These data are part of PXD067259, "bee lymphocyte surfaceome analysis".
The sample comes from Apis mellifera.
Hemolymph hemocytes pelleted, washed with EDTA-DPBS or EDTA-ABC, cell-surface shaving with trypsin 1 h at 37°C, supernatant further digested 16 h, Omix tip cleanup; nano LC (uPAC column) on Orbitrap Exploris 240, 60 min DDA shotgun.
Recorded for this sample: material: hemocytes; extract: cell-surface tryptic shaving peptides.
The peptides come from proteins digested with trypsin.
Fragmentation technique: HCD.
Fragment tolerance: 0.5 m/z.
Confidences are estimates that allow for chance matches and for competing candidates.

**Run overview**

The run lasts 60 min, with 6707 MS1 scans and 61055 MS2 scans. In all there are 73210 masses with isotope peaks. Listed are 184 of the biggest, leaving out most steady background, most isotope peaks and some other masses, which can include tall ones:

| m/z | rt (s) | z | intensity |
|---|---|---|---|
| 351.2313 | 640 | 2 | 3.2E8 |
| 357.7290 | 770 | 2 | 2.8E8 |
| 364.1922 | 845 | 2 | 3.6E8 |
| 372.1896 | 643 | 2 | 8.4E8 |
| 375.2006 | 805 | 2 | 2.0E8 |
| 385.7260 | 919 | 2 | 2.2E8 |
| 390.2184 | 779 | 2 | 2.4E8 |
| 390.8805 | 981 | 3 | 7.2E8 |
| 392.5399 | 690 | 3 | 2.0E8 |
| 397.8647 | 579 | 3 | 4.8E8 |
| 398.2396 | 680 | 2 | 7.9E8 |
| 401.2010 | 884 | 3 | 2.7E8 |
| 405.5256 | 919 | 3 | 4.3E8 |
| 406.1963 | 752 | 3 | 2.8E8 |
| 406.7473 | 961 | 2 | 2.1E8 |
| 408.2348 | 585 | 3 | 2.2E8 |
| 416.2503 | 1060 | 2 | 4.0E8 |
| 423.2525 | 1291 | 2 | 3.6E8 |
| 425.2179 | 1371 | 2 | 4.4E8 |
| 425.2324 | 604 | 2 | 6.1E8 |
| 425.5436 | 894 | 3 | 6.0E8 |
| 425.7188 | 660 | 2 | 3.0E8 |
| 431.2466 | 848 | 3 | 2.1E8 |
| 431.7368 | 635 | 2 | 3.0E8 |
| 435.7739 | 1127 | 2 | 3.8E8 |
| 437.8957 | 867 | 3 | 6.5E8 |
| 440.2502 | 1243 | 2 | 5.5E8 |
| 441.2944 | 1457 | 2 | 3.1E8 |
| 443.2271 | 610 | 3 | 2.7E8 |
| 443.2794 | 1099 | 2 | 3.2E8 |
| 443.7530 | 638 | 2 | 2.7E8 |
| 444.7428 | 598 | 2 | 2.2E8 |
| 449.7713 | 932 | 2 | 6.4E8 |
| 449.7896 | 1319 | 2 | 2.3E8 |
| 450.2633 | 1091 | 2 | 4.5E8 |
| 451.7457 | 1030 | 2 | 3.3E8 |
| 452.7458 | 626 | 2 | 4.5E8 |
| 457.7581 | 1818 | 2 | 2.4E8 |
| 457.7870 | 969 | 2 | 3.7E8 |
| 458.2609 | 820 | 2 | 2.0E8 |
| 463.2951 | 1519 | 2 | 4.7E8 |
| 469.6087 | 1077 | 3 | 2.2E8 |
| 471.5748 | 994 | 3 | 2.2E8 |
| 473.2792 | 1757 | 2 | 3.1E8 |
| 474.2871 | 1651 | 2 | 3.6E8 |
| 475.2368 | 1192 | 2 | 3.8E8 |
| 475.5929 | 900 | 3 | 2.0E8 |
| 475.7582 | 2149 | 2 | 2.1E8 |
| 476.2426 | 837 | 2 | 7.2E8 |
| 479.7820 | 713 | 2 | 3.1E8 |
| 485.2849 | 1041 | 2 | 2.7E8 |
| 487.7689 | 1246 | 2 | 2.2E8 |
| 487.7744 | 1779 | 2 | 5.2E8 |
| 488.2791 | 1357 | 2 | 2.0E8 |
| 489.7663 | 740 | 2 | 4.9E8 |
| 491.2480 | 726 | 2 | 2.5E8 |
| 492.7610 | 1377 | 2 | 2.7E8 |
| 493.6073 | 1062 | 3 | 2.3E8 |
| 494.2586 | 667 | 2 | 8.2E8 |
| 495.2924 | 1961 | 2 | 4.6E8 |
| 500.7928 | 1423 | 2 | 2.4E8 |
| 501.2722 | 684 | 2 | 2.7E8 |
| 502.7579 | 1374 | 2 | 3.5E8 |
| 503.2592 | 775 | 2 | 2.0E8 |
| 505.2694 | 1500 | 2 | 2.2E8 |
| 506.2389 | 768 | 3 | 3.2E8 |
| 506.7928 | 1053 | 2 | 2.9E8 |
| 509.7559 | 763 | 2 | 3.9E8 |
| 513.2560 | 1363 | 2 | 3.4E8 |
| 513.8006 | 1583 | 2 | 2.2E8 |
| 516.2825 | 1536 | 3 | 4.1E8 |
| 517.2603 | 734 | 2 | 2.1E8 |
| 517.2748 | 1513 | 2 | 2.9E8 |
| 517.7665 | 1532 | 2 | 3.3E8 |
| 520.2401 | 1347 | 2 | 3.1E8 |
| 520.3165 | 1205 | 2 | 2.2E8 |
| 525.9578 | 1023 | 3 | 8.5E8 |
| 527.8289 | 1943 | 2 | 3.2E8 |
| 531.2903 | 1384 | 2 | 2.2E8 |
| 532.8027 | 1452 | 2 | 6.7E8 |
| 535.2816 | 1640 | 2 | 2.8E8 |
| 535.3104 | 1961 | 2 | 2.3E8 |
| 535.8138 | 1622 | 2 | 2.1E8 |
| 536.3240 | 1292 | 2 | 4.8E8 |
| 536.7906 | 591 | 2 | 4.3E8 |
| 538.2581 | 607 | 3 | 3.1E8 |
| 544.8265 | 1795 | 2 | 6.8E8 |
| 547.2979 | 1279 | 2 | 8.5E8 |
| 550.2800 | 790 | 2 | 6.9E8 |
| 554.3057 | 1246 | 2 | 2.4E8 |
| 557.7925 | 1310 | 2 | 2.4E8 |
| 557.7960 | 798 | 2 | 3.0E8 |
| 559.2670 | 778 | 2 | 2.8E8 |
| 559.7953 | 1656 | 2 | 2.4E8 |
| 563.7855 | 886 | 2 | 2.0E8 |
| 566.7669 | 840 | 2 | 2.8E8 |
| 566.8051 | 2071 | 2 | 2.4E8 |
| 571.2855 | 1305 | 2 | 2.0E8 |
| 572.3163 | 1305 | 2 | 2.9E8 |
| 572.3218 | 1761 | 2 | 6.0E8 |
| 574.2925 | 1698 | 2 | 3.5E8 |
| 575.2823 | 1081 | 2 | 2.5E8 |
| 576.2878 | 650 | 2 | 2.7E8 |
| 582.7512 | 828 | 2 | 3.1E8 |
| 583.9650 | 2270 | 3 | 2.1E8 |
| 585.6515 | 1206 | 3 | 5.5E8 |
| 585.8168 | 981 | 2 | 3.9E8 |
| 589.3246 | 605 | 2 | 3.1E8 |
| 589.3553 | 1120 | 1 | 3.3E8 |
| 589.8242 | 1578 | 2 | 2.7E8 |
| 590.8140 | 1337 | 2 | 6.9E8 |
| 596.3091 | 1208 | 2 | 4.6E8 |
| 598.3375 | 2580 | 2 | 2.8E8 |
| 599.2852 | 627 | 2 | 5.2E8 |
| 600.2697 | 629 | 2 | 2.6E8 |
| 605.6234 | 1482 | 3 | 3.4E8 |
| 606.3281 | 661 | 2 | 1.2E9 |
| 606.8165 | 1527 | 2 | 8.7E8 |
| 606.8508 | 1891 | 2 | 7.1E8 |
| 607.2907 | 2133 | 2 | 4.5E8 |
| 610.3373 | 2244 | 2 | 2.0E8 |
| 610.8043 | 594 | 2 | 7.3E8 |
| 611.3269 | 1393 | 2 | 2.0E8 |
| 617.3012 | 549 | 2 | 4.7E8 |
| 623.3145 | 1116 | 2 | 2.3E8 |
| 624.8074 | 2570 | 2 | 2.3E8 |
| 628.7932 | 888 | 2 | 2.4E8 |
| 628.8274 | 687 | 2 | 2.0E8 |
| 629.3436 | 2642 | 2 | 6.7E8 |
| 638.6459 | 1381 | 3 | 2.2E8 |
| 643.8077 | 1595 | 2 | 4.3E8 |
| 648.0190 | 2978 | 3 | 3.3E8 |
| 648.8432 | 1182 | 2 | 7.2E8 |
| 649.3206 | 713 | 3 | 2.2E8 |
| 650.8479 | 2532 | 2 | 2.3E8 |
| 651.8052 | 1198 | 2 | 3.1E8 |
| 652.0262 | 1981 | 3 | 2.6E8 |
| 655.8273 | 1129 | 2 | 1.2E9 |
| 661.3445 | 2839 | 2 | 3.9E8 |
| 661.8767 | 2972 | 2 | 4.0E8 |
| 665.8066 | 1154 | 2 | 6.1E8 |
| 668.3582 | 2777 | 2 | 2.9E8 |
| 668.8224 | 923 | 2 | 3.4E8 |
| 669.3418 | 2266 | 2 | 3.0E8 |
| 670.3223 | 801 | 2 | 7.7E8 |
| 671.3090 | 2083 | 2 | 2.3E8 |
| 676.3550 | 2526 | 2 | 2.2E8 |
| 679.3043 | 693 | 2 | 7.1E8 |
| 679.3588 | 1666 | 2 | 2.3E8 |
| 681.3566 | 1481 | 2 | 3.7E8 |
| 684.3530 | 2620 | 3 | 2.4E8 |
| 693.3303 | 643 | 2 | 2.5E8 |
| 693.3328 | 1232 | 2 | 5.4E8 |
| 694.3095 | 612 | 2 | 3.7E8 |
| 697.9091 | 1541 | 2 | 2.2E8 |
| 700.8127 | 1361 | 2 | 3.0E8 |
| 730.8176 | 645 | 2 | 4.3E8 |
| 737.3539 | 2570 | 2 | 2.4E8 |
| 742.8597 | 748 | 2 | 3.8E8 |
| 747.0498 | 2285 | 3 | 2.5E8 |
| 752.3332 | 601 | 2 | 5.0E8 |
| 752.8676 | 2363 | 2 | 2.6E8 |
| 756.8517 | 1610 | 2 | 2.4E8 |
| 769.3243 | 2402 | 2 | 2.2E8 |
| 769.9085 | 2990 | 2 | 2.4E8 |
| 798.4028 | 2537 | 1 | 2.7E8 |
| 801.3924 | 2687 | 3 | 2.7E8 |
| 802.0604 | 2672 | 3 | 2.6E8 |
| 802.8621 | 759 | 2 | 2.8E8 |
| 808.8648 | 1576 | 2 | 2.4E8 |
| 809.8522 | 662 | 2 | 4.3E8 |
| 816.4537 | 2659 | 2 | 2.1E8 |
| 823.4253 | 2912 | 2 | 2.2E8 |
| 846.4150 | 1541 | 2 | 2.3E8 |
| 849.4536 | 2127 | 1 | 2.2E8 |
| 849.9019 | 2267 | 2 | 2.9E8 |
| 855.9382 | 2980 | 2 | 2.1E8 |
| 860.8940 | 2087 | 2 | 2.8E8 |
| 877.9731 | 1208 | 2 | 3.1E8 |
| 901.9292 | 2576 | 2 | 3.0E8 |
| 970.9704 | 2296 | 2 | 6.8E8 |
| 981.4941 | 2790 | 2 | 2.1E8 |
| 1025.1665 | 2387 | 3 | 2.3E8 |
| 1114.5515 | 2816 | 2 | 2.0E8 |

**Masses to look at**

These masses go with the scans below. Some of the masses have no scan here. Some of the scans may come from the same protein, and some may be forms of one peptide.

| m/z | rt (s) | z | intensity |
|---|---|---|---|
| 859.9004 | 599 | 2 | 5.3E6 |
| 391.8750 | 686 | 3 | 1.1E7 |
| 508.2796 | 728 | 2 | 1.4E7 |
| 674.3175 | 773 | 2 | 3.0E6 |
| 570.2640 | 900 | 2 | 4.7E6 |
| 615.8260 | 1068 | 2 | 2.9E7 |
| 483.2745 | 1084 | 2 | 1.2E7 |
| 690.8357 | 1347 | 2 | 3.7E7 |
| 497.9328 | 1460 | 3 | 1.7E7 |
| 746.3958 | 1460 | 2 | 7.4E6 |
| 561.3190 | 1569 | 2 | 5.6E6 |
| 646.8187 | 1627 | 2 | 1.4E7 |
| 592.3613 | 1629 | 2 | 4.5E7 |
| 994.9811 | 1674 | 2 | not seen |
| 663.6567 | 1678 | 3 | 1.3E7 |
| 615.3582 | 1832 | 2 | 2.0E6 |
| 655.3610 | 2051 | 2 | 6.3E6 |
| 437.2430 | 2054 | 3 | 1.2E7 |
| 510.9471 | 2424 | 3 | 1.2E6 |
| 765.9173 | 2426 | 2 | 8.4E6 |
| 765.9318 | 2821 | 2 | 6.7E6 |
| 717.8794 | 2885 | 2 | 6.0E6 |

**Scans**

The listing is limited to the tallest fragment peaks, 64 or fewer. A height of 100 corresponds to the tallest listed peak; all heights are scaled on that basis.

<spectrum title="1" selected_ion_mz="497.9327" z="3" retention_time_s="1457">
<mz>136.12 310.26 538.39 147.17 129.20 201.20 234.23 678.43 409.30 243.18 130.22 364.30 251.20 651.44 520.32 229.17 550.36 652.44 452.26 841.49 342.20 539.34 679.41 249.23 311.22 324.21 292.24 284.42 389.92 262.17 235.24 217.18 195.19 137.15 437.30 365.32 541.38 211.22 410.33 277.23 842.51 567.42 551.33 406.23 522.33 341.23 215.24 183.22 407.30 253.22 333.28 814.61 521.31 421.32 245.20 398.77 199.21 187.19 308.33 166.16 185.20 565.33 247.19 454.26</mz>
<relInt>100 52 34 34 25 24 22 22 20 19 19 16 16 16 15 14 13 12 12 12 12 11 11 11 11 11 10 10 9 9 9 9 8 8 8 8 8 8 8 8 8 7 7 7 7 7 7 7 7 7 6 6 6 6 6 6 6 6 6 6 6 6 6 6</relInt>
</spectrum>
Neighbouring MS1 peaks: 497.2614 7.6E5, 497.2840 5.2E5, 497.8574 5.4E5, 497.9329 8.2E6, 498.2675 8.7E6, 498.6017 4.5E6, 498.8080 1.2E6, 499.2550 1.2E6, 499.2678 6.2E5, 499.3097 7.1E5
Match: ILHGEQYIEVYK (confident)
Source protein: Peroxisomal multifunctional enzyme type 2 (LOC409986, A0A7M7H4U4)
Fragment matches: [(136.12, "imm Y"), (310.26, "y2"), (538.39, "y4"), (147.17, "y1"), (129.20, "y1-H2O"), (678.43, "b6"), (409.30, "y3"), (364.30, "b3"), (651.44, "y5"), (520.32, "y4-H2O"), (550.36, "b5"), (841.49, "b7"), (539.34, "y4 M+1"), (679.41, "b6 M+1"), (292.24, "y2-H2O"), (211.22, "b4^2+"), (410.33, "y3 M+1"), (842.51, "b7 M+1"), (522.33, "a5"), (814.61, "y6"), (199.21, "a2")]

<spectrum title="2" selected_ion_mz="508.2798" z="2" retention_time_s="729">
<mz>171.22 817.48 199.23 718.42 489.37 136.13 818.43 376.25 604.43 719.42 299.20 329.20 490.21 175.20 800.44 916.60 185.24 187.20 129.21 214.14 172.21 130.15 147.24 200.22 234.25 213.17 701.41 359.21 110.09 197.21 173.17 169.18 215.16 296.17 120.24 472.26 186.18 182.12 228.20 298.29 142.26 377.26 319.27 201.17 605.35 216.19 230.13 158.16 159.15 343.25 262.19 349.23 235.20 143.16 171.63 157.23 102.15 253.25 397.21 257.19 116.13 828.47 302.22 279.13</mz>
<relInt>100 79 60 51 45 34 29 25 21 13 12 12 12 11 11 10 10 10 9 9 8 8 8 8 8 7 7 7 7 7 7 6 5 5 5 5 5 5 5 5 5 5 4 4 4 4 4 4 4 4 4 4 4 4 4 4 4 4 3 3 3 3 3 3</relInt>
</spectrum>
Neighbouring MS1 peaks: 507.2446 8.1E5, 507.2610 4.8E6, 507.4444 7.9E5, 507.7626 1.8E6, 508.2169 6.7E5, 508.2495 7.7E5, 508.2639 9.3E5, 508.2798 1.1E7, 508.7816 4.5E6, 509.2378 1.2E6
Match: VVVNDLGGSR (confident)
Source protein: Peroxisomal multifunctional enzyme type 2 (LOC409986, A0A7M7H4U4)
Fragment matches: [(171.22, "a2"), (817.48, "y8"), (199.23, "b2"), (718.42, "y7"), (489.37, "y5"), (818.43, "y8 M+1"), (376.25, "y4"), (604.43, "y6"), (719.42, "y7 M+1"), (490.21, "y5 M+1"), (175.20, "y1"), (800.44, "y8-NH3"), (916.60, "y9"), (701.41, "y7-NH3"), (359.21, "y4-NH3"), (472.26, "y5-NH3"), (298.29, "b3"), (377.26, "y4 M+1"), (319.27, "y3"), (605.35, "y6 M+1"), (158.16, "y1-NH3"), (262.19, "y2"), (157.23, "y1-H2O"), (302.22, "y3-NH3")]

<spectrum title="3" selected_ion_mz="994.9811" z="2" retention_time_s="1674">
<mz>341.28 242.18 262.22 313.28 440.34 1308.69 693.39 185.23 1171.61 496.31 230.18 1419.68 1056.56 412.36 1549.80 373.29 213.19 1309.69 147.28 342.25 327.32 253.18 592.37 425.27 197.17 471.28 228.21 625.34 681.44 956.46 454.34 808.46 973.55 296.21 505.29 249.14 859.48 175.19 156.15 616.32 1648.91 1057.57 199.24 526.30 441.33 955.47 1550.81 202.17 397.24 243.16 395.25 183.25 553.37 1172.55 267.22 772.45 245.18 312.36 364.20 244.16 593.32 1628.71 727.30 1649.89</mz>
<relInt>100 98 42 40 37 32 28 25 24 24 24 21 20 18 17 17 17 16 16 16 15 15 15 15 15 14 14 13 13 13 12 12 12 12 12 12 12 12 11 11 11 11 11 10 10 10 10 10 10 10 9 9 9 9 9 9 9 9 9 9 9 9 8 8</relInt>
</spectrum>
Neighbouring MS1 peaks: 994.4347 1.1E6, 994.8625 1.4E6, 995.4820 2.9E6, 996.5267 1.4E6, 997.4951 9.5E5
Match: GALVVIQHDTFDTSNEDK (confident)
Source protein: Peroxisomal multifunctional enzyme type 2 (LOC409986, A0A7M7H4U4)
Fragment matches: [(341.28, "b4"), (242.18, "b3"), (262.22, "y2"), (313.28, "a4"), (440.34, "b5"), (1308.69, "y11"), (693.39, "y6"), (1171.61, "y10"), (1419.68, "y12-NH3"), (1056.56, "y9"), (412.36, "a5"), (1549.80, "y13"), (373.29, "y3-H2O"), (1309.69, "y11 M+1"), (147.28, "y1"), (592.37, "y5"), (681.44, "b7"), (808.46, "y7"), (505.29, "y4"), (1648.91, "y14"), (1057.57, "y9 M+1"), (441.33, "b5 M+1"), (955.47, "y8"), (1550.81, "y13 M+1"), (553.37, "b6"), (1172.55, "y10 M+1"), (245.18, "y2-NH3"), (1649.89, "y14 M+1")]

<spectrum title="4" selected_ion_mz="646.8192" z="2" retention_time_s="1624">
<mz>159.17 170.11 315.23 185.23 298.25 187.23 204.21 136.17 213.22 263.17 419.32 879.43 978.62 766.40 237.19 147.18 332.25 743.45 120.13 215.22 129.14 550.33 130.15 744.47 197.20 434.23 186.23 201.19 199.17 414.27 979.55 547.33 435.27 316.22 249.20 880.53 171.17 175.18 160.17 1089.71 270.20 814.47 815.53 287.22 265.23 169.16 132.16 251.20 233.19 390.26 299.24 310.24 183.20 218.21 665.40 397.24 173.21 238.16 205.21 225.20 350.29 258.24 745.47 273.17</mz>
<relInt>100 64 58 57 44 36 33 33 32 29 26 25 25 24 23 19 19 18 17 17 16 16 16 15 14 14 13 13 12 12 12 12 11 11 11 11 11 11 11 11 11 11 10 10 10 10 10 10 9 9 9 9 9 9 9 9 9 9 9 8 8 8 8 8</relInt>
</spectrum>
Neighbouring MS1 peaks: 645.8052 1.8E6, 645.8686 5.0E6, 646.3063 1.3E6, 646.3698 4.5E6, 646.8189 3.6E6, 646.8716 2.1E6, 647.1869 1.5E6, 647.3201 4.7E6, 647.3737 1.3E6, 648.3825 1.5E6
Match: WQVITDMSNAK (confident)
Source protein: Peroxisomal multifunctional enzyme type 2 (LOC409986, A0A7M7H4U4)
Fragment matches: [(315.23, "b2"), (298.25, "b2-NH3"), (419.32, "y4"), (879.43, "y8"), (978.62, "y9"), (766.40, "y7"), (147.18, "y1"), (332.25, "y3"), (743.45, "b6"), (129.14, "y1-H2O"), (550.33, "y5"), (201.19, "y2-NH3"), (414.27, "b3"), (979.55, "y9 M+1"), (880.53, "y8 M+1"), (287.22, "a2"), (218.21, "y2"), (665.40, "y6"), (397.24, "b3-NH3")]

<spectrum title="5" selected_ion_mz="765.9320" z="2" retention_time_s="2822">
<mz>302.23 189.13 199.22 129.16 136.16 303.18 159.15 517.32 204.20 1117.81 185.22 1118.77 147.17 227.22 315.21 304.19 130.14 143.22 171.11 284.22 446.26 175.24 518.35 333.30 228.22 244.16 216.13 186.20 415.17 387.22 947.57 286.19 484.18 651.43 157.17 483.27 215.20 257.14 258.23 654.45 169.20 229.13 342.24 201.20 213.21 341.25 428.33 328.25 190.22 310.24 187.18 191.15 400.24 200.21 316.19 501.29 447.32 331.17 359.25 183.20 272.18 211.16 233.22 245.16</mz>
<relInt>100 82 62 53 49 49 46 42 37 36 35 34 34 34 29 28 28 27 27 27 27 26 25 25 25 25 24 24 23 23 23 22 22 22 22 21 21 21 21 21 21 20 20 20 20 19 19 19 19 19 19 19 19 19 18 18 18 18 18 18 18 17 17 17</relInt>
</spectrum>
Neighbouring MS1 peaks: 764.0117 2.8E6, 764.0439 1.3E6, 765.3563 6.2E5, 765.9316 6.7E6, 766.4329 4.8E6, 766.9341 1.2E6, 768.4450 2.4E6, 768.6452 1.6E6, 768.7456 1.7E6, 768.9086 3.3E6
Match: MGLIGLTNTLAIEGK (confident)
Source protein: Peroxisomal multifunctional enzyme type 2 (LOC409986, A0A7M7H4U4)
Fragment matches: [(302.23, "b3"), (189.13, "b2"), (129.16, "y1-H2O"), (517.32, "y5"), (204.20, "y2"), (147.17, "y1"), (315.21, "y3-H2O"), (171.11, "b2-H2O"), (284.22, "b3-H2O"), (446.26, "y4"), (333.30, "y3"), (415.17, "b4"), (387.22, "a4"), (428.33, "y4-H2O")]

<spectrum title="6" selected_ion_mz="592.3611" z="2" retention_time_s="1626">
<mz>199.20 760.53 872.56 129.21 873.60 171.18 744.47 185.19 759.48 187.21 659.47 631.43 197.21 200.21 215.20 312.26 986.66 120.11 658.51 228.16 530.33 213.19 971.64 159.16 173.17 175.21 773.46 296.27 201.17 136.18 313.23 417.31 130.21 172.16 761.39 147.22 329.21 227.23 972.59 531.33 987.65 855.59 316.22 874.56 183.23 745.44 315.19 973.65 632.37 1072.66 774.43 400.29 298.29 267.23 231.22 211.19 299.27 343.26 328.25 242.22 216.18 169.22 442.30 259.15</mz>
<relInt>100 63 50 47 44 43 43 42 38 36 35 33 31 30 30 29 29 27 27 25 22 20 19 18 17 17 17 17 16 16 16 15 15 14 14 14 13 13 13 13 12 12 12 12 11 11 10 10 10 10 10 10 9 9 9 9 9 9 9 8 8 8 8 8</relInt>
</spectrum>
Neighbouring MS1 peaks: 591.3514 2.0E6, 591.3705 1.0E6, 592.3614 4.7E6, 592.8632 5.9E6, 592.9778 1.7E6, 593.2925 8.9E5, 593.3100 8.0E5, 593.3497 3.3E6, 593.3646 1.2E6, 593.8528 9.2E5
Match: VVIITGAGAGLGR (confident)
Source protein: Peroxisomal multifunctional enzyme type 2 (LOC409986, A0A7M7H4U4)
Fragment matches: [(199.20, "b2"), (872.56, "y10"), (171.18, "a2"), (759.48, "y9"), (215.20, "y2-NH3"), (312.26, "b3"), (658.51, "y8"), (530.33, "y6"), (175.21, "y1"), (328.25, "y3-NH3")]

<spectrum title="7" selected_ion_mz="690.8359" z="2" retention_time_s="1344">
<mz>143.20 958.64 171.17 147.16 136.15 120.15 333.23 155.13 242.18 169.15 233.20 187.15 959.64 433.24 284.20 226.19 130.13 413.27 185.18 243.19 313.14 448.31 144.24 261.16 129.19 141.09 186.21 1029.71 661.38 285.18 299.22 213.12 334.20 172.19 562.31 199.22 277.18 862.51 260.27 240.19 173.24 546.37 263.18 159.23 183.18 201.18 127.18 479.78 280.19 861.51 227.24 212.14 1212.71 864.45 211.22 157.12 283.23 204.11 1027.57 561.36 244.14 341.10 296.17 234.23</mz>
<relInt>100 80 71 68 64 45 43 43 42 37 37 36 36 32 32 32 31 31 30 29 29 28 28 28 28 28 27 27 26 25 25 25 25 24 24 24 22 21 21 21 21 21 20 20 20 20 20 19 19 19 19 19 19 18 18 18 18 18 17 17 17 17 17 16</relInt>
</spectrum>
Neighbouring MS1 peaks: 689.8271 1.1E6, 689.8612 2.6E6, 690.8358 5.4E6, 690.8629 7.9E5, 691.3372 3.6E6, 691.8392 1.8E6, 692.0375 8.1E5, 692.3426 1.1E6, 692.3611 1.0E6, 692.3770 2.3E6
Match: AVANYDSVLDGEK (confident)
Source protein: Peroxisomal multifunctional enzyme type 2 (LOC409986, A0A7M7H4U4)
Fragment matches: [(143.20, "a2"), (171.17, "b2"), (147.16, "y1"), (136.15, "imm Y"), (333.23, "y3"), (242.18, "b3"), (130.13, "y1-NH3"), (448.31, "y4"), (129.19, "y1-H2O"), (862.51, "y8"), (561.36, "y5")]

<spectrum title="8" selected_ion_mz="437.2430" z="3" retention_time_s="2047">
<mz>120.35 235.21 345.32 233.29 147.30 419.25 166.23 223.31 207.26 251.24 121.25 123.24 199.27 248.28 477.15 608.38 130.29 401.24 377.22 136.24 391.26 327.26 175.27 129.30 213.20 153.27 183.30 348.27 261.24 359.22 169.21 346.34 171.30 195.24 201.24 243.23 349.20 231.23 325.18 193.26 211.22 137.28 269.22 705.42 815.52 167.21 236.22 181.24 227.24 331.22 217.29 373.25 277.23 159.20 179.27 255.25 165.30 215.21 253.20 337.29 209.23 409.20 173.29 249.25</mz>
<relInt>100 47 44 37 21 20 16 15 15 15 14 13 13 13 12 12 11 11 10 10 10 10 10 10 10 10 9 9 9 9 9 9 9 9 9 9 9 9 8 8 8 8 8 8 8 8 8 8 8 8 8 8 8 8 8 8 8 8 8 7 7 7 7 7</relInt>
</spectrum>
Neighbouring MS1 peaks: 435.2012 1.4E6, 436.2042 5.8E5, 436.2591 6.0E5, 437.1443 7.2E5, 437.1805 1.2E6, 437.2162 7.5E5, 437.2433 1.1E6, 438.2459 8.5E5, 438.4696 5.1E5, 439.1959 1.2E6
Match: FLPHIELDPTK (confident)
Source protein: Peroxisomal multifunctional enzyme type 2 (LOC409986, A0A7M7H4U4)
Fragment matches: [(120.35, "imm F"), (345.32, "y3"), (233.29, "a2"), (147.30, "y1"), (248.28, "y2"), (608.38, "b5"), (327.26, "y3-H2O"), (261.24, "b2"), (243.23, "b2-H2O"), (815.52, "y7"), (173.29, "y3^2+")]

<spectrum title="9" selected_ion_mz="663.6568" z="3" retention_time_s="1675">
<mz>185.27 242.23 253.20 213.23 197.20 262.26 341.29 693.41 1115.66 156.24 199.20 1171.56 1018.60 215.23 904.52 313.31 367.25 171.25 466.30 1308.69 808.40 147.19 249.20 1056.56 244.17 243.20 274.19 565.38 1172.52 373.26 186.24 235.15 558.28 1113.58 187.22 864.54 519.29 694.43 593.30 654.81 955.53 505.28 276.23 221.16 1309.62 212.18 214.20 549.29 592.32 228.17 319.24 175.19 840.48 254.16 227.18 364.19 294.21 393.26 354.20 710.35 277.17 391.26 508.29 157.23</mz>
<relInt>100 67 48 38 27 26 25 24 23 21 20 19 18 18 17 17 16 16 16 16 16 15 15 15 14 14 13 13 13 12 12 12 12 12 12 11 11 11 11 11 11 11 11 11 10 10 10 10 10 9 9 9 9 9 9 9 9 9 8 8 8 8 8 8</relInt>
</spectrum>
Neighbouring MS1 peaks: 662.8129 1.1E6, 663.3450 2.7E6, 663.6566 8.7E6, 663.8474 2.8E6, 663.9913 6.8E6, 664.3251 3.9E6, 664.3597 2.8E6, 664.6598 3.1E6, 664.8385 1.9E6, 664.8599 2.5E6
Same neutral mass as scan 3, in a different charge state and at about the same time. The peaks in common include that scan's y4, y5, y6, y7, y8, y9, y10 and y11.
Match: GALVVIQHDTFDTSNEDK (confident)
Source protein: Peroxisomal multifunctional enzyme type 2 (LOC409986, A0A7M7H4U4)
Fragment matches: [(242.23, "b3"), (253.20, "y4^2+"), (262.26, "y2"), (341.29, "b4"), (693.41, "y6"), (1171.56, "y10"), (313.31, "a4"), (1308.69, "y11"), (808.40, "y7"), (147.19, "y1"), (1056.56, "y9"), (244.17, "y2-H2O"), (1172.52, "y10 M+1"), (373.26, "y3-H2O"), (864.54, "b16^2+"), (694.43, "y6 M+1"), (654.81, "y11^2+"), (955.53, "y8"), (505.28, "y4"), (1309.62, "y11 M+1"), (592.32, "y5"), (391.26, "y3")]

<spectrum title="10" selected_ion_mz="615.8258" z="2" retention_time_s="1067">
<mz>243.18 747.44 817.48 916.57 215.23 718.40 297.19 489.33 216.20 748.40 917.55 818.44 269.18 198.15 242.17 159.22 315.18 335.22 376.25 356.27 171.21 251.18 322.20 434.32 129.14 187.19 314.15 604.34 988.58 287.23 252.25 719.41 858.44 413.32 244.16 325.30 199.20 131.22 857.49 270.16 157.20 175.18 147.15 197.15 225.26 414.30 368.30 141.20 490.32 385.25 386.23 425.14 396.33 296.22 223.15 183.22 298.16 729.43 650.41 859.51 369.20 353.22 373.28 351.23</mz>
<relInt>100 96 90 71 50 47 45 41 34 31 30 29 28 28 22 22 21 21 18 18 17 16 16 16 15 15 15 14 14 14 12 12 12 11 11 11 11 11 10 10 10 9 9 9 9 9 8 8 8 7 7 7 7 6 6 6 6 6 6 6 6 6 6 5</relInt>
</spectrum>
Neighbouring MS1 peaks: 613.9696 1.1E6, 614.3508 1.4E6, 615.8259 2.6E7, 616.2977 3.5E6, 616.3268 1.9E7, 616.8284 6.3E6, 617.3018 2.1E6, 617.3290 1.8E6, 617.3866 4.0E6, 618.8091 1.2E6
Compared with scan 2, the neutral mass is about 215.09 Da heavier. Recurring here: that scan's y1, y4, y5, y6, y7, y8 and y9. Moved by the same mass: scan 2's b2 to 414.30 (b5 here).
Match: GASVVVNDLGGSR (confident)
Source protein: Peroxisomal multifunctional enzyme type 2 (LOC409986, A0A7M7H4U4)
Fragment matches: [(817.48, "y8"), (916.57, "y9"), (718.40, "y7"), (297.19, "b4-H2O"), (489.33, "y5"), (917.55, "y9 M+1"), (818.44, "y8 M+1"), (198.15, "b3-H2O"), (315.18, "b4"), (376.25, "y4"), (129.14, "b2"), (604.34, "y6"), (287.23, "a4"), (719.41, "y7 M+1"), (157.20, "y1-H2O"), (175.18, "y1"), (414.30, "b5"), (490.32, "y5 M+1"), (396.33, "b5-H2O")]

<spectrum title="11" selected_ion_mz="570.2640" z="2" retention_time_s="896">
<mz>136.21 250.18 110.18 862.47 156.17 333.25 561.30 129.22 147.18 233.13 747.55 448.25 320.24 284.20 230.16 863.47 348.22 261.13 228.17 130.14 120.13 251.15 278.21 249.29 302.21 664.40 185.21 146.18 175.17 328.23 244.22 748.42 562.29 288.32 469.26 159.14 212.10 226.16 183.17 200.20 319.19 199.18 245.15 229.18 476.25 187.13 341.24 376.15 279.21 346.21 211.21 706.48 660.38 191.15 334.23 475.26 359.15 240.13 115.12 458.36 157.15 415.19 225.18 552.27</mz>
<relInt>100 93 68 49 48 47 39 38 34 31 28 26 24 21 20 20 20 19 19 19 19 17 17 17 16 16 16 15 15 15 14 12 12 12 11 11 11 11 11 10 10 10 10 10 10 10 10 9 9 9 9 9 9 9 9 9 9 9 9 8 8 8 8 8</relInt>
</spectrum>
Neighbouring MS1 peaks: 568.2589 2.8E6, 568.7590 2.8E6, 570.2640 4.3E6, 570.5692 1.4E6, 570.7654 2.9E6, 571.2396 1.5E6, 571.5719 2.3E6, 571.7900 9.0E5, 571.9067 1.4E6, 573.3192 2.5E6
Compared with scan 7, this peptide measures about 241.14 Da lighter. Recurring here: that scan's y1, y3, y4 and y8.
Match: NYDSVLDGEK (confident)
Source protein: Peroxisomal multifunctional enzyme type 2 (LOC409986, A0A7M7H4U4)
Fragment matches: [(136.21, "imm Y"), (250.18, "a2"), (862.47, "y8"), (333.25, "y3"), (129.22, "y1-H2O"), (147.18, "y1"), (747.55, "y7"), (448.25, "y4"), (863.47, "y8 M+1"), (261.13, "b2-NH3"), (278.21, "b2"), (748.42, "y7 M+1"), (376.15, "b3-NH3"), (660.38, "y6")]

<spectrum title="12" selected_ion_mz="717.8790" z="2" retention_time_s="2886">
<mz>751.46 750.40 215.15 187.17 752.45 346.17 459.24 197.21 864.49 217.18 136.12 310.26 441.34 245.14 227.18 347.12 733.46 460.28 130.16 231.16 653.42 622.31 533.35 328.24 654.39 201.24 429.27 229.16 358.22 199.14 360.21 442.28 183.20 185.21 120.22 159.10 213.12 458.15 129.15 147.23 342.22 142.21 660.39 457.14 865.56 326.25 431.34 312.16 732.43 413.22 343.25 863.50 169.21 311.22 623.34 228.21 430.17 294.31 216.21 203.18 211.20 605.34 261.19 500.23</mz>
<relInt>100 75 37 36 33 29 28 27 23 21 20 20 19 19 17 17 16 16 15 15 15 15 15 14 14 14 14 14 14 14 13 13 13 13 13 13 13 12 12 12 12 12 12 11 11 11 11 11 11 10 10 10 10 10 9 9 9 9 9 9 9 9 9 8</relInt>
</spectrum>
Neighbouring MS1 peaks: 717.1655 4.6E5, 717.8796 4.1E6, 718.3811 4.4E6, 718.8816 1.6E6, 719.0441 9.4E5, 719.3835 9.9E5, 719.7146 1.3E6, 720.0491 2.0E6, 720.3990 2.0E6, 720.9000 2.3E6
Match: LTEDILPPDFFK (confident)
Source protein: Peroxisomal multifunctional enzyme type 2 (LOC409986, A0A7M7H4U4)
Fragment matches: [(750.40, "y6"), (215.15, "b2"), (187.17, "a2"), (459.24, "b4"), (197.21, "b2-H2O"), (441.34, "y3"), (130.16, "y1-NH3"), (653.42, "y5"), (120.22, "imm F"), (129.15, "y1-H2O"), (147.23, "y1"), (326.25, "b3-H2O"), (732.43, "y6-H2O"), (863.50, "y7"), (294.31, "y2")]

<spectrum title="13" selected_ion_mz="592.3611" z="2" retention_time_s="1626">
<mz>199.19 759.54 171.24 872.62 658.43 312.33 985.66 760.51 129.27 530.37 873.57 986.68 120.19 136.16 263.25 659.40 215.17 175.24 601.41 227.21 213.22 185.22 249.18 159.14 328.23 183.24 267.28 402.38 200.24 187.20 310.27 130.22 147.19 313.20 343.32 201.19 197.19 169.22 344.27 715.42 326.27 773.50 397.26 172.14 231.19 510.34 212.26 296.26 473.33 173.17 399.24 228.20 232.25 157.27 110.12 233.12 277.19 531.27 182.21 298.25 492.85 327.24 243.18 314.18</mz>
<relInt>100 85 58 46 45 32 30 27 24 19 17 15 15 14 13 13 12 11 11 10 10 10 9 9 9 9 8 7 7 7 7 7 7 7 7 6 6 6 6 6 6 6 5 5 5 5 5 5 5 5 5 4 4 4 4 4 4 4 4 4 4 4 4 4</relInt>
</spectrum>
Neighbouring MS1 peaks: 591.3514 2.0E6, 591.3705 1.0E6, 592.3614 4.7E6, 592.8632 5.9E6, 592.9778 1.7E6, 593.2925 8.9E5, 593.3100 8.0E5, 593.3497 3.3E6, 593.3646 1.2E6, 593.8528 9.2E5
The same precursor as scan 6 and at about the same time. Recurring here: that scan's b2, b3, y1, y6, y8, y9 and y10.
Match: VVIITGAGAGLGR (confident)
Source protein: Peroxisomal multifunctional enzyme type 2 (LOC409986, A0A7M7H4U4)
Fragment matches: [(199.19, "b2"), (759.54, "y9"), (171.24, "a2"), (872.62, "y10"), (658.43, "y8"), (312.33, "b3"), (985.66, "y11"), (760.51, "y9 M+1"), (530.37, "y6"), (873.57, "y10 M+1"), (986.68, "y11 M+1"), (659.40, "y8 M+1"), (215.17, "y2-NH3"), (175.24, "y1"), (601.41, "y7"), (328.23, "y3-NH3"), (402.38, "y4"), (473.33, "y5"), (232.25, "y2"), (157.27, "y1-H2O"), (531.27, "y6 M+1")]

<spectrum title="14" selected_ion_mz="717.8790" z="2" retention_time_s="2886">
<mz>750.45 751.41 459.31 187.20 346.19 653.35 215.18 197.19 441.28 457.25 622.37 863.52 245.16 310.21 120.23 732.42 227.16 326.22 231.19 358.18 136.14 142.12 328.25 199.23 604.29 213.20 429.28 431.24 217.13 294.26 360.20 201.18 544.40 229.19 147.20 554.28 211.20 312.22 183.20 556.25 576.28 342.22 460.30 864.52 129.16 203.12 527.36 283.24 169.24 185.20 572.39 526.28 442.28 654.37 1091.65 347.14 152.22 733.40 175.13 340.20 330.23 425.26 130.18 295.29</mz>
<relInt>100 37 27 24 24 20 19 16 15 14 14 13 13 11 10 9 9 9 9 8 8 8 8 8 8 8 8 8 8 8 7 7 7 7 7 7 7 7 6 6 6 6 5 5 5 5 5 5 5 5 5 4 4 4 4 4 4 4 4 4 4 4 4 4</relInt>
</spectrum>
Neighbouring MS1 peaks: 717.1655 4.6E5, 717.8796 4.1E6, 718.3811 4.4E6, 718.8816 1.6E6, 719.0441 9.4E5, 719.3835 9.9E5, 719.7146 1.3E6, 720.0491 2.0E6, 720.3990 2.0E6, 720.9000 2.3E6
Same precursor as scan 12 and at about the same time. The peaks in common include that scan's b2, b4, y1, y2, y5, y6 and y7.
Match: LTEDILPPDFFK (confident)
Source protein: Peroxisomal multifunctional enzyme type 2 (LOC409986, A0A7M7H4U4)
Fragment matches: [(750.45, "y6"), (751.41, "y6 M+1"), (459.31, "b4"), (187.20, "a2"), (653.35, "y5"), (215.18, "b2"), (197.19, "b2-H2O"), (441.28, "y3 or b4-H2O"), (863.52, "y7"), (120.23, "imm F"), (732.42, "y6-H2O"), (326.22, "b3-H2O"), (431.24, "a4"), (294.26, "y2"), (544.40, "a5"), (147.20, "y1"), (554.28, "b5-H2O"), (556.25, "y4"), (460.30, "b4 M+1"), (864.52, "y7 M+1"), (129.16, "y1-H2O"), (572.39, "b5"), (654.37, "y5 M+1"), (1091.65, "y9")]

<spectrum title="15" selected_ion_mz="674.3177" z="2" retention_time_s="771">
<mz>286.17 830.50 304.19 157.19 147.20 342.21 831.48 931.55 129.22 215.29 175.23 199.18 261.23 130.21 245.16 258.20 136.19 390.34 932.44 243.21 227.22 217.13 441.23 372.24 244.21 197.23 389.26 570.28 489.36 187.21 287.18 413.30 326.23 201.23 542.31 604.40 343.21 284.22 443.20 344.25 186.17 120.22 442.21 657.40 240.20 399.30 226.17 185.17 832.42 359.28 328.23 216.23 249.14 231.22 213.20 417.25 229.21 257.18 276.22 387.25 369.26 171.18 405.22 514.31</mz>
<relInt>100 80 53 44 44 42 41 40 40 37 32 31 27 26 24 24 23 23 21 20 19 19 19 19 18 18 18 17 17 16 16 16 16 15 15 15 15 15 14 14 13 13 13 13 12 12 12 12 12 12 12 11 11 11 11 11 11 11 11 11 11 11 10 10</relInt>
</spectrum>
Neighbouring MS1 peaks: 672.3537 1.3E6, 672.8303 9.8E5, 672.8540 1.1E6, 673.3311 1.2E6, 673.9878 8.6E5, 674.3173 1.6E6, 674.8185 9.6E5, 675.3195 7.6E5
Match: SSEITPEDVENK (confident)
Source protein: Peroxisomal multifunctional enzyme type 2 (LOC409986, A0A7M7H4U4)
Fragment matches: [(286.17, "b3-H2O"), (830.50, "y7"), (304.19, "b3"), (157.19, "b2-H2O"), (147.20, "y1 or a2"), (831.48, "y7 M+1"), (931.55, "y8"), (129.22, "y1-H2O"), (175.23, "b2"), (261.23, "y2"), (390.34, "y3"), (932.44, "y8 M+1"), (243.21, "y2-H2O"), (372.24, "y3-H2O"), (389.26, "a4"), (489.36, "y4"), (604.40, "y5"), (399.30, "b4-H2O"), (417.25, "b4"), (276.22, "a3")]

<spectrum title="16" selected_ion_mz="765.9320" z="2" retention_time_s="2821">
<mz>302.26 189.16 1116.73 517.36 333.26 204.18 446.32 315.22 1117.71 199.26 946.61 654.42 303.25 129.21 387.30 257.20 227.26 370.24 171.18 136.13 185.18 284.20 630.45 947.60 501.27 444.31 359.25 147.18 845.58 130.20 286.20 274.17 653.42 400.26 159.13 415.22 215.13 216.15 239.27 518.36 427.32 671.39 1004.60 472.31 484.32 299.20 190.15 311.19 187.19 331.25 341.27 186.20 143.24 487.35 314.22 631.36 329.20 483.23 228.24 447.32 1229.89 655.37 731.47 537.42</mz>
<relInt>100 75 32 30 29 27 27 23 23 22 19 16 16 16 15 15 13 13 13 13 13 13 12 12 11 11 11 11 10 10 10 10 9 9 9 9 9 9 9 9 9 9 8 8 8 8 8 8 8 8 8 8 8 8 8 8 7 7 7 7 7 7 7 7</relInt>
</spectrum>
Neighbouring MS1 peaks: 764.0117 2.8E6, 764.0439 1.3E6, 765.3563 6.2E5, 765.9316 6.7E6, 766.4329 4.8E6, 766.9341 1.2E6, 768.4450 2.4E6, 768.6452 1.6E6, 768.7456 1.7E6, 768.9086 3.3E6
Same precursor as scan 5 and at about the same time. The peaks in common include that scan's b2, b3, b4, y1, y2, y3, y4 and y5.
Match: MGLIGLTNTLAIEGK (confident)
Source protein: Peroxisomal multifunctional enzyme type 2 (LOC409986, A0A7M7H4U4)
Fragment matches: [(302.26, "b3"), (189.16, "b2"), (1116.73, "y11"), (517.36, "y5"), (333.26, "y3"), (204.18, "y2"), (446.32, "y4"), (315.22, "y3-H2O"), (1117.71, "y11 M+1"), (946.61, "y9"), (129.21, "y1-H2O"), (387.30, "a4"), (171.18, "b2-H2O"), (284.20, "b3-H2O"), (630.45, "y6"), (947.60, "y9 M+1"), (444.31, "a5"), (147.18, "y1"), (845.58, "y8"), (274.17, "a3"), (415.22, "b4"), (518.36, "y5 M+1"), (472.31, "b5"), (187.19, "y2-NH3"), (447.32, "y4 M+1"), (1229.89, "y12"), (731.47, "y7")]

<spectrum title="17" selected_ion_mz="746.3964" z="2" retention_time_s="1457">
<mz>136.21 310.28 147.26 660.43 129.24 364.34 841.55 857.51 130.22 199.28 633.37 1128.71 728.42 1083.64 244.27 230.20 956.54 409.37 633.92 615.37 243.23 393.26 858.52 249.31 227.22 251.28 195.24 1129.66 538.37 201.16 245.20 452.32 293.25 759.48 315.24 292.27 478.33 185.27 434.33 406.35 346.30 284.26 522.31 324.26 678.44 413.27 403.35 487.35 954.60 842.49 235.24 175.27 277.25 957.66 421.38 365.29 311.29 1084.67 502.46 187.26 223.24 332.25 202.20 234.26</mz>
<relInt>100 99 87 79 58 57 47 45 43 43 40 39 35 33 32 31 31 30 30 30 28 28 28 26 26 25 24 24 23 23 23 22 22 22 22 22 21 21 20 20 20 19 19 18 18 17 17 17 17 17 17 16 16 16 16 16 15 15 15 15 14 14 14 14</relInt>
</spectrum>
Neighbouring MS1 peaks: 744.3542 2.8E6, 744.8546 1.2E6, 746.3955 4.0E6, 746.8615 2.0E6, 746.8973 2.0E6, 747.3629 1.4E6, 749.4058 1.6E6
The same neutral mass as scan 1, in a different charge state and at about the same time. Recurring here: that scan's b3, b6, b7, y1, y2, y3 and y4.
Match: ILHGEQYIEVYK (confident)
Source protein: Peroxisomal multifunctional enzyme type 2 (LOC409986, A0A7M7H4U4)
Fragment matches: [(136.21, "imm Y"), (310.28, "y2"), (147.26, "y1"), (660.43, "b6-H2O"), (129.24, "y1-H2O"), (364.34, "b3"), (841.55, "b7"), (199.28, "a2"), (633.37, "y10^2+"), (1128.71, "y9"), (1083.64, "b9"), (409.37, "y3"), (227.22, "b2"), (1129.66, "y9 M+1"), (538.37, "y4"), (293.25, "y2-NH3"), (292.27, "y2-H2O"), (346.30, "b3-H2O"), (522.31, "a5"), (678.44, "b6"), (403.35, "b4-H2O"), (954.60, "b8"), (842.49, "b7 M+1"), (421.38, "b4"), (365.29, "b3 M+1"), (1084.67, "b9 M+1")]

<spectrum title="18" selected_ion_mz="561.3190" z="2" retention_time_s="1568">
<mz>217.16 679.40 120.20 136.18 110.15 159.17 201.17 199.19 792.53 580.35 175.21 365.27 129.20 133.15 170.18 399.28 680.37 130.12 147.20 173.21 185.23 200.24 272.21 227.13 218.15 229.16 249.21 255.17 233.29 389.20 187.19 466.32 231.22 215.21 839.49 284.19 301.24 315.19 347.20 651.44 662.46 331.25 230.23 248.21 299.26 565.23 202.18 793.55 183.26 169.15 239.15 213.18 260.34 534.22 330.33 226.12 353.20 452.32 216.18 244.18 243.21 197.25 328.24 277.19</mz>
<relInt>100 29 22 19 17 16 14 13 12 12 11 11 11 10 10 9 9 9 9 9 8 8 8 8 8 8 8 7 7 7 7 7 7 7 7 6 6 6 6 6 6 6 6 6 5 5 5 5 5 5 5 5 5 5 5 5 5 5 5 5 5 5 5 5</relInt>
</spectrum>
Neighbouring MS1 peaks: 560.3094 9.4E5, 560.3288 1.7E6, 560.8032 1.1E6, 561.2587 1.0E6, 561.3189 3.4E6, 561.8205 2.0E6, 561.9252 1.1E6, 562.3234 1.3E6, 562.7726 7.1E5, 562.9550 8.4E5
Match: NIHTNVIIPT (confident)
Source protein: Peroxisomal multifunctional enzyme type 2 (LOC409986, A0A7M7H4U4)
Fragment matches: [(217.16, "y2"), (679.40, "b6"), (120.20, "y1"), (110.15, "imm H"), (199.19, "y2-H2O"), (792.53, "b7"), (580.35, "b5"), (365.27, "b3"), (680.37, "b6 M+1"), (466.32, "b4"), (347.20, "b3-H2O"), (651.44, "a6"), (662.46, "b6-NH3"), (793.55, "b7 M+1"), (330.33, "y3")]

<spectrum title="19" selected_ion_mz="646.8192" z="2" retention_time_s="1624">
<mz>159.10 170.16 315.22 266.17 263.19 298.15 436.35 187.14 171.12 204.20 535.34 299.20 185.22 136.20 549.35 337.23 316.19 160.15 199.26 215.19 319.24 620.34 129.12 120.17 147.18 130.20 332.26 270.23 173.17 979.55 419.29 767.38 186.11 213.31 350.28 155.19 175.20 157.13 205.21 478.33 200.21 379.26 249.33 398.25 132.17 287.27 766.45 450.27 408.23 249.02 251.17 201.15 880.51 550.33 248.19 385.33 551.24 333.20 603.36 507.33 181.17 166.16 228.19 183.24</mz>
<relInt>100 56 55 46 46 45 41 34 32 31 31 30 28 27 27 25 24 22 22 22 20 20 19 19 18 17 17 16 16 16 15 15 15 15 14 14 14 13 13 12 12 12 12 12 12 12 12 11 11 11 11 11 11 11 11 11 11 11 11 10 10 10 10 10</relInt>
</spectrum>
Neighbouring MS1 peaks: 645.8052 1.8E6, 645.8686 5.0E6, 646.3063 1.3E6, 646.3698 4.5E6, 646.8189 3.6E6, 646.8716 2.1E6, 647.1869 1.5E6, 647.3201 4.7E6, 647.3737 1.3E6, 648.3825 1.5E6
Same precursor as scan 4 and at about the same time. The peaks in common include that scan's b2, y1, y3, y4 and y7.
Match: WQVITDMSNAK (confident)
Source protein: Peroxisomal multifunctional enzyme type 2 (LOC409986, A0A7M7H4U4)
Fragment matches: [(315.22, "b2"), (298.15, "b2-NH3"), (129.12, "y1-H2O"), (147.18, "y1"), (332.26, "y3"), (419.29, "y4"), (287.27, "a2"), (766.45, "y7")]

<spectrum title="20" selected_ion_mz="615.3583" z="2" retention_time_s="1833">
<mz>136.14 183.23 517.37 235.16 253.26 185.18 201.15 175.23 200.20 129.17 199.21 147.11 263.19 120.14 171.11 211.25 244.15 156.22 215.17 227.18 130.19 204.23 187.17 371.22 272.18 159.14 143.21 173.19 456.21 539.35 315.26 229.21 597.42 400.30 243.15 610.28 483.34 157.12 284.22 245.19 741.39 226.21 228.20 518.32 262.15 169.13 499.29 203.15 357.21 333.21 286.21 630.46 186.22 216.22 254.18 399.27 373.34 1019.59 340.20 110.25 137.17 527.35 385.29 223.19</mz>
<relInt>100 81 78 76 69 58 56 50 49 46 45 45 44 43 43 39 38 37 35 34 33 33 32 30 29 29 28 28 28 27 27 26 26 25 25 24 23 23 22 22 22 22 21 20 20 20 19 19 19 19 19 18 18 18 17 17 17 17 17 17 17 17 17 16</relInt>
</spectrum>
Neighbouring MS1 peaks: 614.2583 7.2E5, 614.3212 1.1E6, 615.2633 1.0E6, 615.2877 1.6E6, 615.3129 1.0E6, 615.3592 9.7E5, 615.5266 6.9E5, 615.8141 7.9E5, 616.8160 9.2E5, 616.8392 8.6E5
Against scan 5, this peptide measures about 301.15 Da lighter. Shared peaks include that scan's y1, y2, y3 and y5.
Match: IGLTNTLAIEGK (confident)
Source protein: Peroxisomal multifunctional enzyme type 2 (LOC409986, A0A7M7H4U4)
Fragment matches: [(517.37, "y5"), (129.17, "y1-H2O"), (147.11, "y1"), (171.11, "b2"), (204.23, "y2"), (143.21, "a2"), (315.26, "y3-H2O"), (284.22, "b3"), (518.32, "y5 M+1"), (499.29, "b5"), (357.21, "a4 or y7-H2O^2+"), (333.21, "y3"), (630.46, "y6"), (385.29, "b4")]

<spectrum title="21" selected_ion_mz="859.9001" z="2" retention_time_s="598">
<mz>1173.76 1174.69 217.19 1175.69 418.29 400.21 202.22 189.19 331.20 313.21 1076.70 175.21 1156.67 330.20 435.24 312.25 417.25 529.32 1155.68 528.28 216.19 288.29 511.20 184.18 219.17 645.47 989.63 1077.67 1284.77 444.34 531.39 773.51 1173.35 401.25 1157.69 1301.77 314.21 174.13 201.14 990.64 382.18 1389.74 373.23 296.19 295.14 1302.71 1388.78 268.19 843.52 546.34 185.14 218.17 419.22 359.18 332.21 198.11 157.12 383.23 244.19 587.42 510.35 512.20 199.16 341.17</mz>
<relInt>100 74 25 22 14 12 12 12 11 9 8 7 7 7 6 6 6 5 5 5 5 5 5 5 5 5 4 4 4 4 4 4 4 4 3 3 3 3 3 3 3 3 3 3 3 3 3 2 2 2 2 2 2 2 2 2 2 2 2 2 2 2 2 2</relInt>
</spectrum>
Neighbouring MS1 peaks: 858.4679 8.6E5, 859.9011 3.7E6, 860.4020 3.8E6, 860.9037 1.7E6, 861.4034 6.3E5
Match: SENSQPSESQNSGVLR (confident)
Source protein: Peroxisomal multifunctional enzyme type 2 (LOC409986, A0A7M7H4U4)
Fragment matches: [(1173.76, "y11"), (1174.69, "y11 M+1"), (217.19, "b2"), (418.29, "b4"), (400.21, "b4-H2O"), (189.19, "a2"), (331.20, "b3"), (313.21, "b3-H2O"), (1076.70, "y10"), (175.21, "y1"), (1156.67, "y11-NH3"), (529.32, "b5-NH3"), (1155.68, "y11-H2O"), (528.28, "b5-H2O"), (288.29, "y2"), (645.47, "y6"), (989.63, "y9"), (1077.67, "y10 M+1"), (1284.77, "y12-NH3"), (444.34, "y4"), (531.39, "y5"), (773.51, "y7"), (1157.69, "y11-NH3 M+1"), (1301.77, "y12"), (990.64, "y9 M+1"), (1389.74, "y13 M+1"), (1302.71, "y12 M+1"), (1388.78, "y13"), (843.52, "y8-NH3"), (546.34, "b5"), (419.22, "b4 M+1"), (157.12, "y1-H2O"), (587.42, "y11^2+")]

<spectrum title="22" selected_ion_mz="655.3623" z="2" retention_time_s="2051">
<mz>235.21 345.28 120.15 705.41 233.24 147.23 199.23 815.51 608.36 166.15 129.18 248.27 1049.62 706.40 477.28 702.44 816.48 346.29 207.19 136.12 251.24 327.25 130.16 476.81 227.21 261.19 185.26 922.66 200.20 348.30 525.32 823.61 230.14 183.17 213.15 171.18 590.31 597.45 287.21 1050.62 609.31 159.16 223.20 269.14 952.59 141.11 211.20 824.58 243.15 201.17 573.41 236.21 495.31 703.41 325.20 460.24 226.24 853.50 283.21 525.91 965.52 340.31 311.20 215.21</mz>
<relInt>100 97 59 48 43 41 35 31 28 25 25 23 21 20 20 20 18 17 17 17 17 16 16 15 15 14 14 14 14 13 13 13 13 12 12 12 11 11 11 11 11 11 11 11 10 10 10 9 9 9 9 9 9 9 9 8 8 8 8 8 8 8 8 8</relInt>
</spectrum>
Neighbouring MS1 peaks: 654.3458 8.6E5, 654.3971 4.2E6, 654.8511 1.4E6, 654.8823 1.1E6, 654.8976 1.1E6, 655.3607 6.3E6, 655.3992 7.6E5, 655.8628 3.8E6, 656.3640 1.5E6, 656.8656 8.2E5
The same neutral mass as scan 8, in a different charge state and at about the same time. Shared peaks include that scan's b2, b5, y1, y2, y3 and y7.
Match: FLPHIELDPTK (confident)
Source protein: Peroxisomal multifunctional enzyme type 2 (LOC409986, A0A7M7H4U4)
Fragment matches: [(345.28, "y3"), (233.24, "a2"), (147.23, "y1"), (815.51, "y7"), (608.36, "b5"), (129.18, "y1-H2O"), (248.27, "y2"), (1049.62, "y9"), (477.28, "b4-H2O"), (702.44, "y6"), (816.48, "y7 M+1"), (327.25, "y3-H2O"), (476.81, "y8^2+"), (261.19, "b2"), (525.32, "y9^2+"), (590.31, "b5-H2O"), (287.21, "y5^2+"), (1050.62, "y9 M+1"), (609.31, "b5 M+1"), (952.59, "y8"), (243.15, "b2-H2O"), (573.41, "y5"), (495.31, "b4"), (703.41, "y6 M+1"), (460.24, "y4"), (965.52, "b8"), (340.31, "b3-H2O")]

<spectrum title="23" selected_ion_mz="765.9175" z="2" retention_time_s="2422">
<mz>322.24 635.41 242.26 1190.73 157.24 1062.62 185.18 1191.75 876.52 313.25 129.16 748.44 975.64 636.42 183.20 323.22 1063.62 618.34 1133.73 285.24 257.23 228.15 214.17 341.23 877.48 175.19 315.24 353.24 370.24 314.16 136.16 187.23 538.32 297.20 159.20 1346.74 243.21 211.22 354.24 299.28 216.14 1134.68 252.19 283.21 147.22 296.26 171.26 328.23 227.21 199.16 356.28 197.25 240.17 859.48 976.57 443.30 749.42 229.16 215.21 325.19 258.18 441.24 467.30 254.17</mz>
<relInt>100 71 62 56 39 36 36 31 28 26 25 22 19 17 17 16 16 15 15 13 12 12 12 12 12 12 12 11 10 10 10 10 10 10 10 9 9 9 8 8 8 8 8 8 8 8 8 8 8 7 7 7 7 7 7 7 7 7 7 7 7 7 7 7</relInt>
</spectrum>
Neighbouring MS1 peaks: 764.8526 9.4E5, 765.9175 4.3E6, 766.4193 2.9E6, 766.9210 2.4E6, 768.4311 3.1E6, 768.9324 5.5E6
Match: ALGVGASVQIPTDFR (confident)
Source protein: Peroxisomal multifunctional enzyme type 2 (LOC409986, A0A7M7H4U4)
Fragment matches: [(322.24, "y2"), (635.41, "y5"), (242.26, "b3"), (1190.73, "y11"), (157.24, "a2"), (1062.62, "y9"), (185.18, "b2"), (1191.75, "y11 M+1"), (876.52, "y7"), (313.25, "a4"), (748.44, "y6"), (975.64, "y8 or b11-H2O"), (636.42, "y5 M+1"), (1063.62, "y9 M+1"), (618.34, "y5-NH3"), (1133.73, "y10"), (214.17, "a3"), (341.23, "b4"), (877.48, "y7 M+1"), (175.19, "y1"), (370.24, "a5"), (538.32, "y4"), (1346.74, "y13"), (1134.68, "y10 M+1"), (859.48, "y7-NH3"), (749.42, "y6 M+1"), (441.24, "a6")]

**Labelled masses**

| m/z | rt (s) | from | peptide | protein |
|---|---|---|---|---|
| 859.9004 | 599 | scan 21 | SENSQPSESQNSGVLR | Peroxisomal multifunctional enzyme type 2 (A0A7M7H4U4) |
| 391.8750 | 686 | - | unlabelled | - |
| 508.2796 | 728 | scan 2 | VVVNDLGGSR | Peroxisomal multifunctional enzyme type 2 (A0A7M7H4U4) |
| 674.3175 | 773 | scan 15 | SSEITPEDVENK | Peroxisomal multifunctional enzyme type 2 (A0A7M7H4U4) |
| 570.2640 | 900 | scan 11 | NYDSVLDGEK | Peroxisomal multifunctional enzyme type 2 (A0A7M7H4U4) |
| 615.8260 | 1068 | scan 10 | GASVVVNDLGGSR | Peroxisomal multifunctional enzyme type 2 (A0A7M7H4U4) |
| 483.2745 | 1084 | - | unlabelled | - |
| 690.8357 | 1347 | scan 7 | AVANYDSVLDGEK | Peroxisomal multifunctional enzyme type 2 (A0A7M7H4U4) |
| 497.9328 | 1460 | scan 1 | ILHGEQYIEVYK | Peroxisomal multifunctional enzyme type 2 (A0A7M7H4U4) |
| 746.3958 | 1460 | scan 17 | ILHGEQYIEVYK | Peroxisomal multifunctional enzyme type 2 (A0A7M7H4U4) |
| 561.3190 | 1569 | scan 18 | NIHTNVIIPT | Peroxisomal multifunctional enzyme type 2 (A0A7M7H4U4) |
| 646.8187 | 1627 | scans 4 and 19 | WQVITDMSNAK | Peroxisomal multifunctional enzyme type 2 (A0A7M7H4U4) |
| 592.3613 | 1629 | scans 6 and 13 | VVIITGAGAGLGR | Peroxisomal multifunctional enzyme type 2 (A0A7M7H4U4) |
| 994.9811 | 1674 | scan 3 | GALVVIQHDTFDTSNEDK | Peroxisomal multifunctional enzyme type 2 (A0A7M7H4U4) |
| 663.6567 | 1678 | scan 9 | GALVVIQHDTFDTSNEDK | Peroxisomal multifunctional enzyme type 2 (A0A7M7H4U4) |
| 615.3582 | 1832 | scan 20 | IGLTNTLAIEGK | Peroxisomal multifunctional enzyme type 2 (A0A7M7H4U4) |
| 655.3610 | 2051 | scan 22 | FLPHIELDPTK | Peroxisomal multifunctional enzyme type 2 (A0A7M7H4U4) |
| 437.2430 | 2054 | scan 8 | FLPHIELDPTK | Peroxisomal multifunctional enzyme type 2 (A0A7M7H4U4) |
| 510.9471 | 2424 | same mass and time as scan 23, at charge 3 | ALGVGASVQIPTDFR | Peroxisomal multifunctional enzyme type 2 (A0A7M7H4U4) |
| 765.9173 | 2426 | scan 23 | ALGVGASVQIPTDFR | Peroxisomal multifunctional enzyme type 2 (A0A7M7H4U4) |
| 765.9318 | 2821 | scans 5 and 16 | MGLIGLTNTLAIEGK | Peroxisomal multifunctional enzyme type 2 (A0A7M7H4U4) |
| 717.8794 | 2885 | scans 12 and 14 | LTEDILPPDFFK | Peroxisomal multifunctional enzyme type 2 (A0A7M7H4U4) |

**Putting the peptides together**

- Scans 1, 2, 3, 4, 5, 6, 7, 8, 9, 10, 11, 12, 13, 14, 15, 16, 17, 18, 19, 20, 21, 22 and 23: 16 peptides of Peroxisomal multifunctional enzyme type 2 (LOC409986, A0A7M7H4U4). These scans cover residues 12-24, 34-46, 70-82, 170-184, 187-196, 201-212, 263-285, 306-321, 333-347, 380-402 and 425-442 of its 727 residues.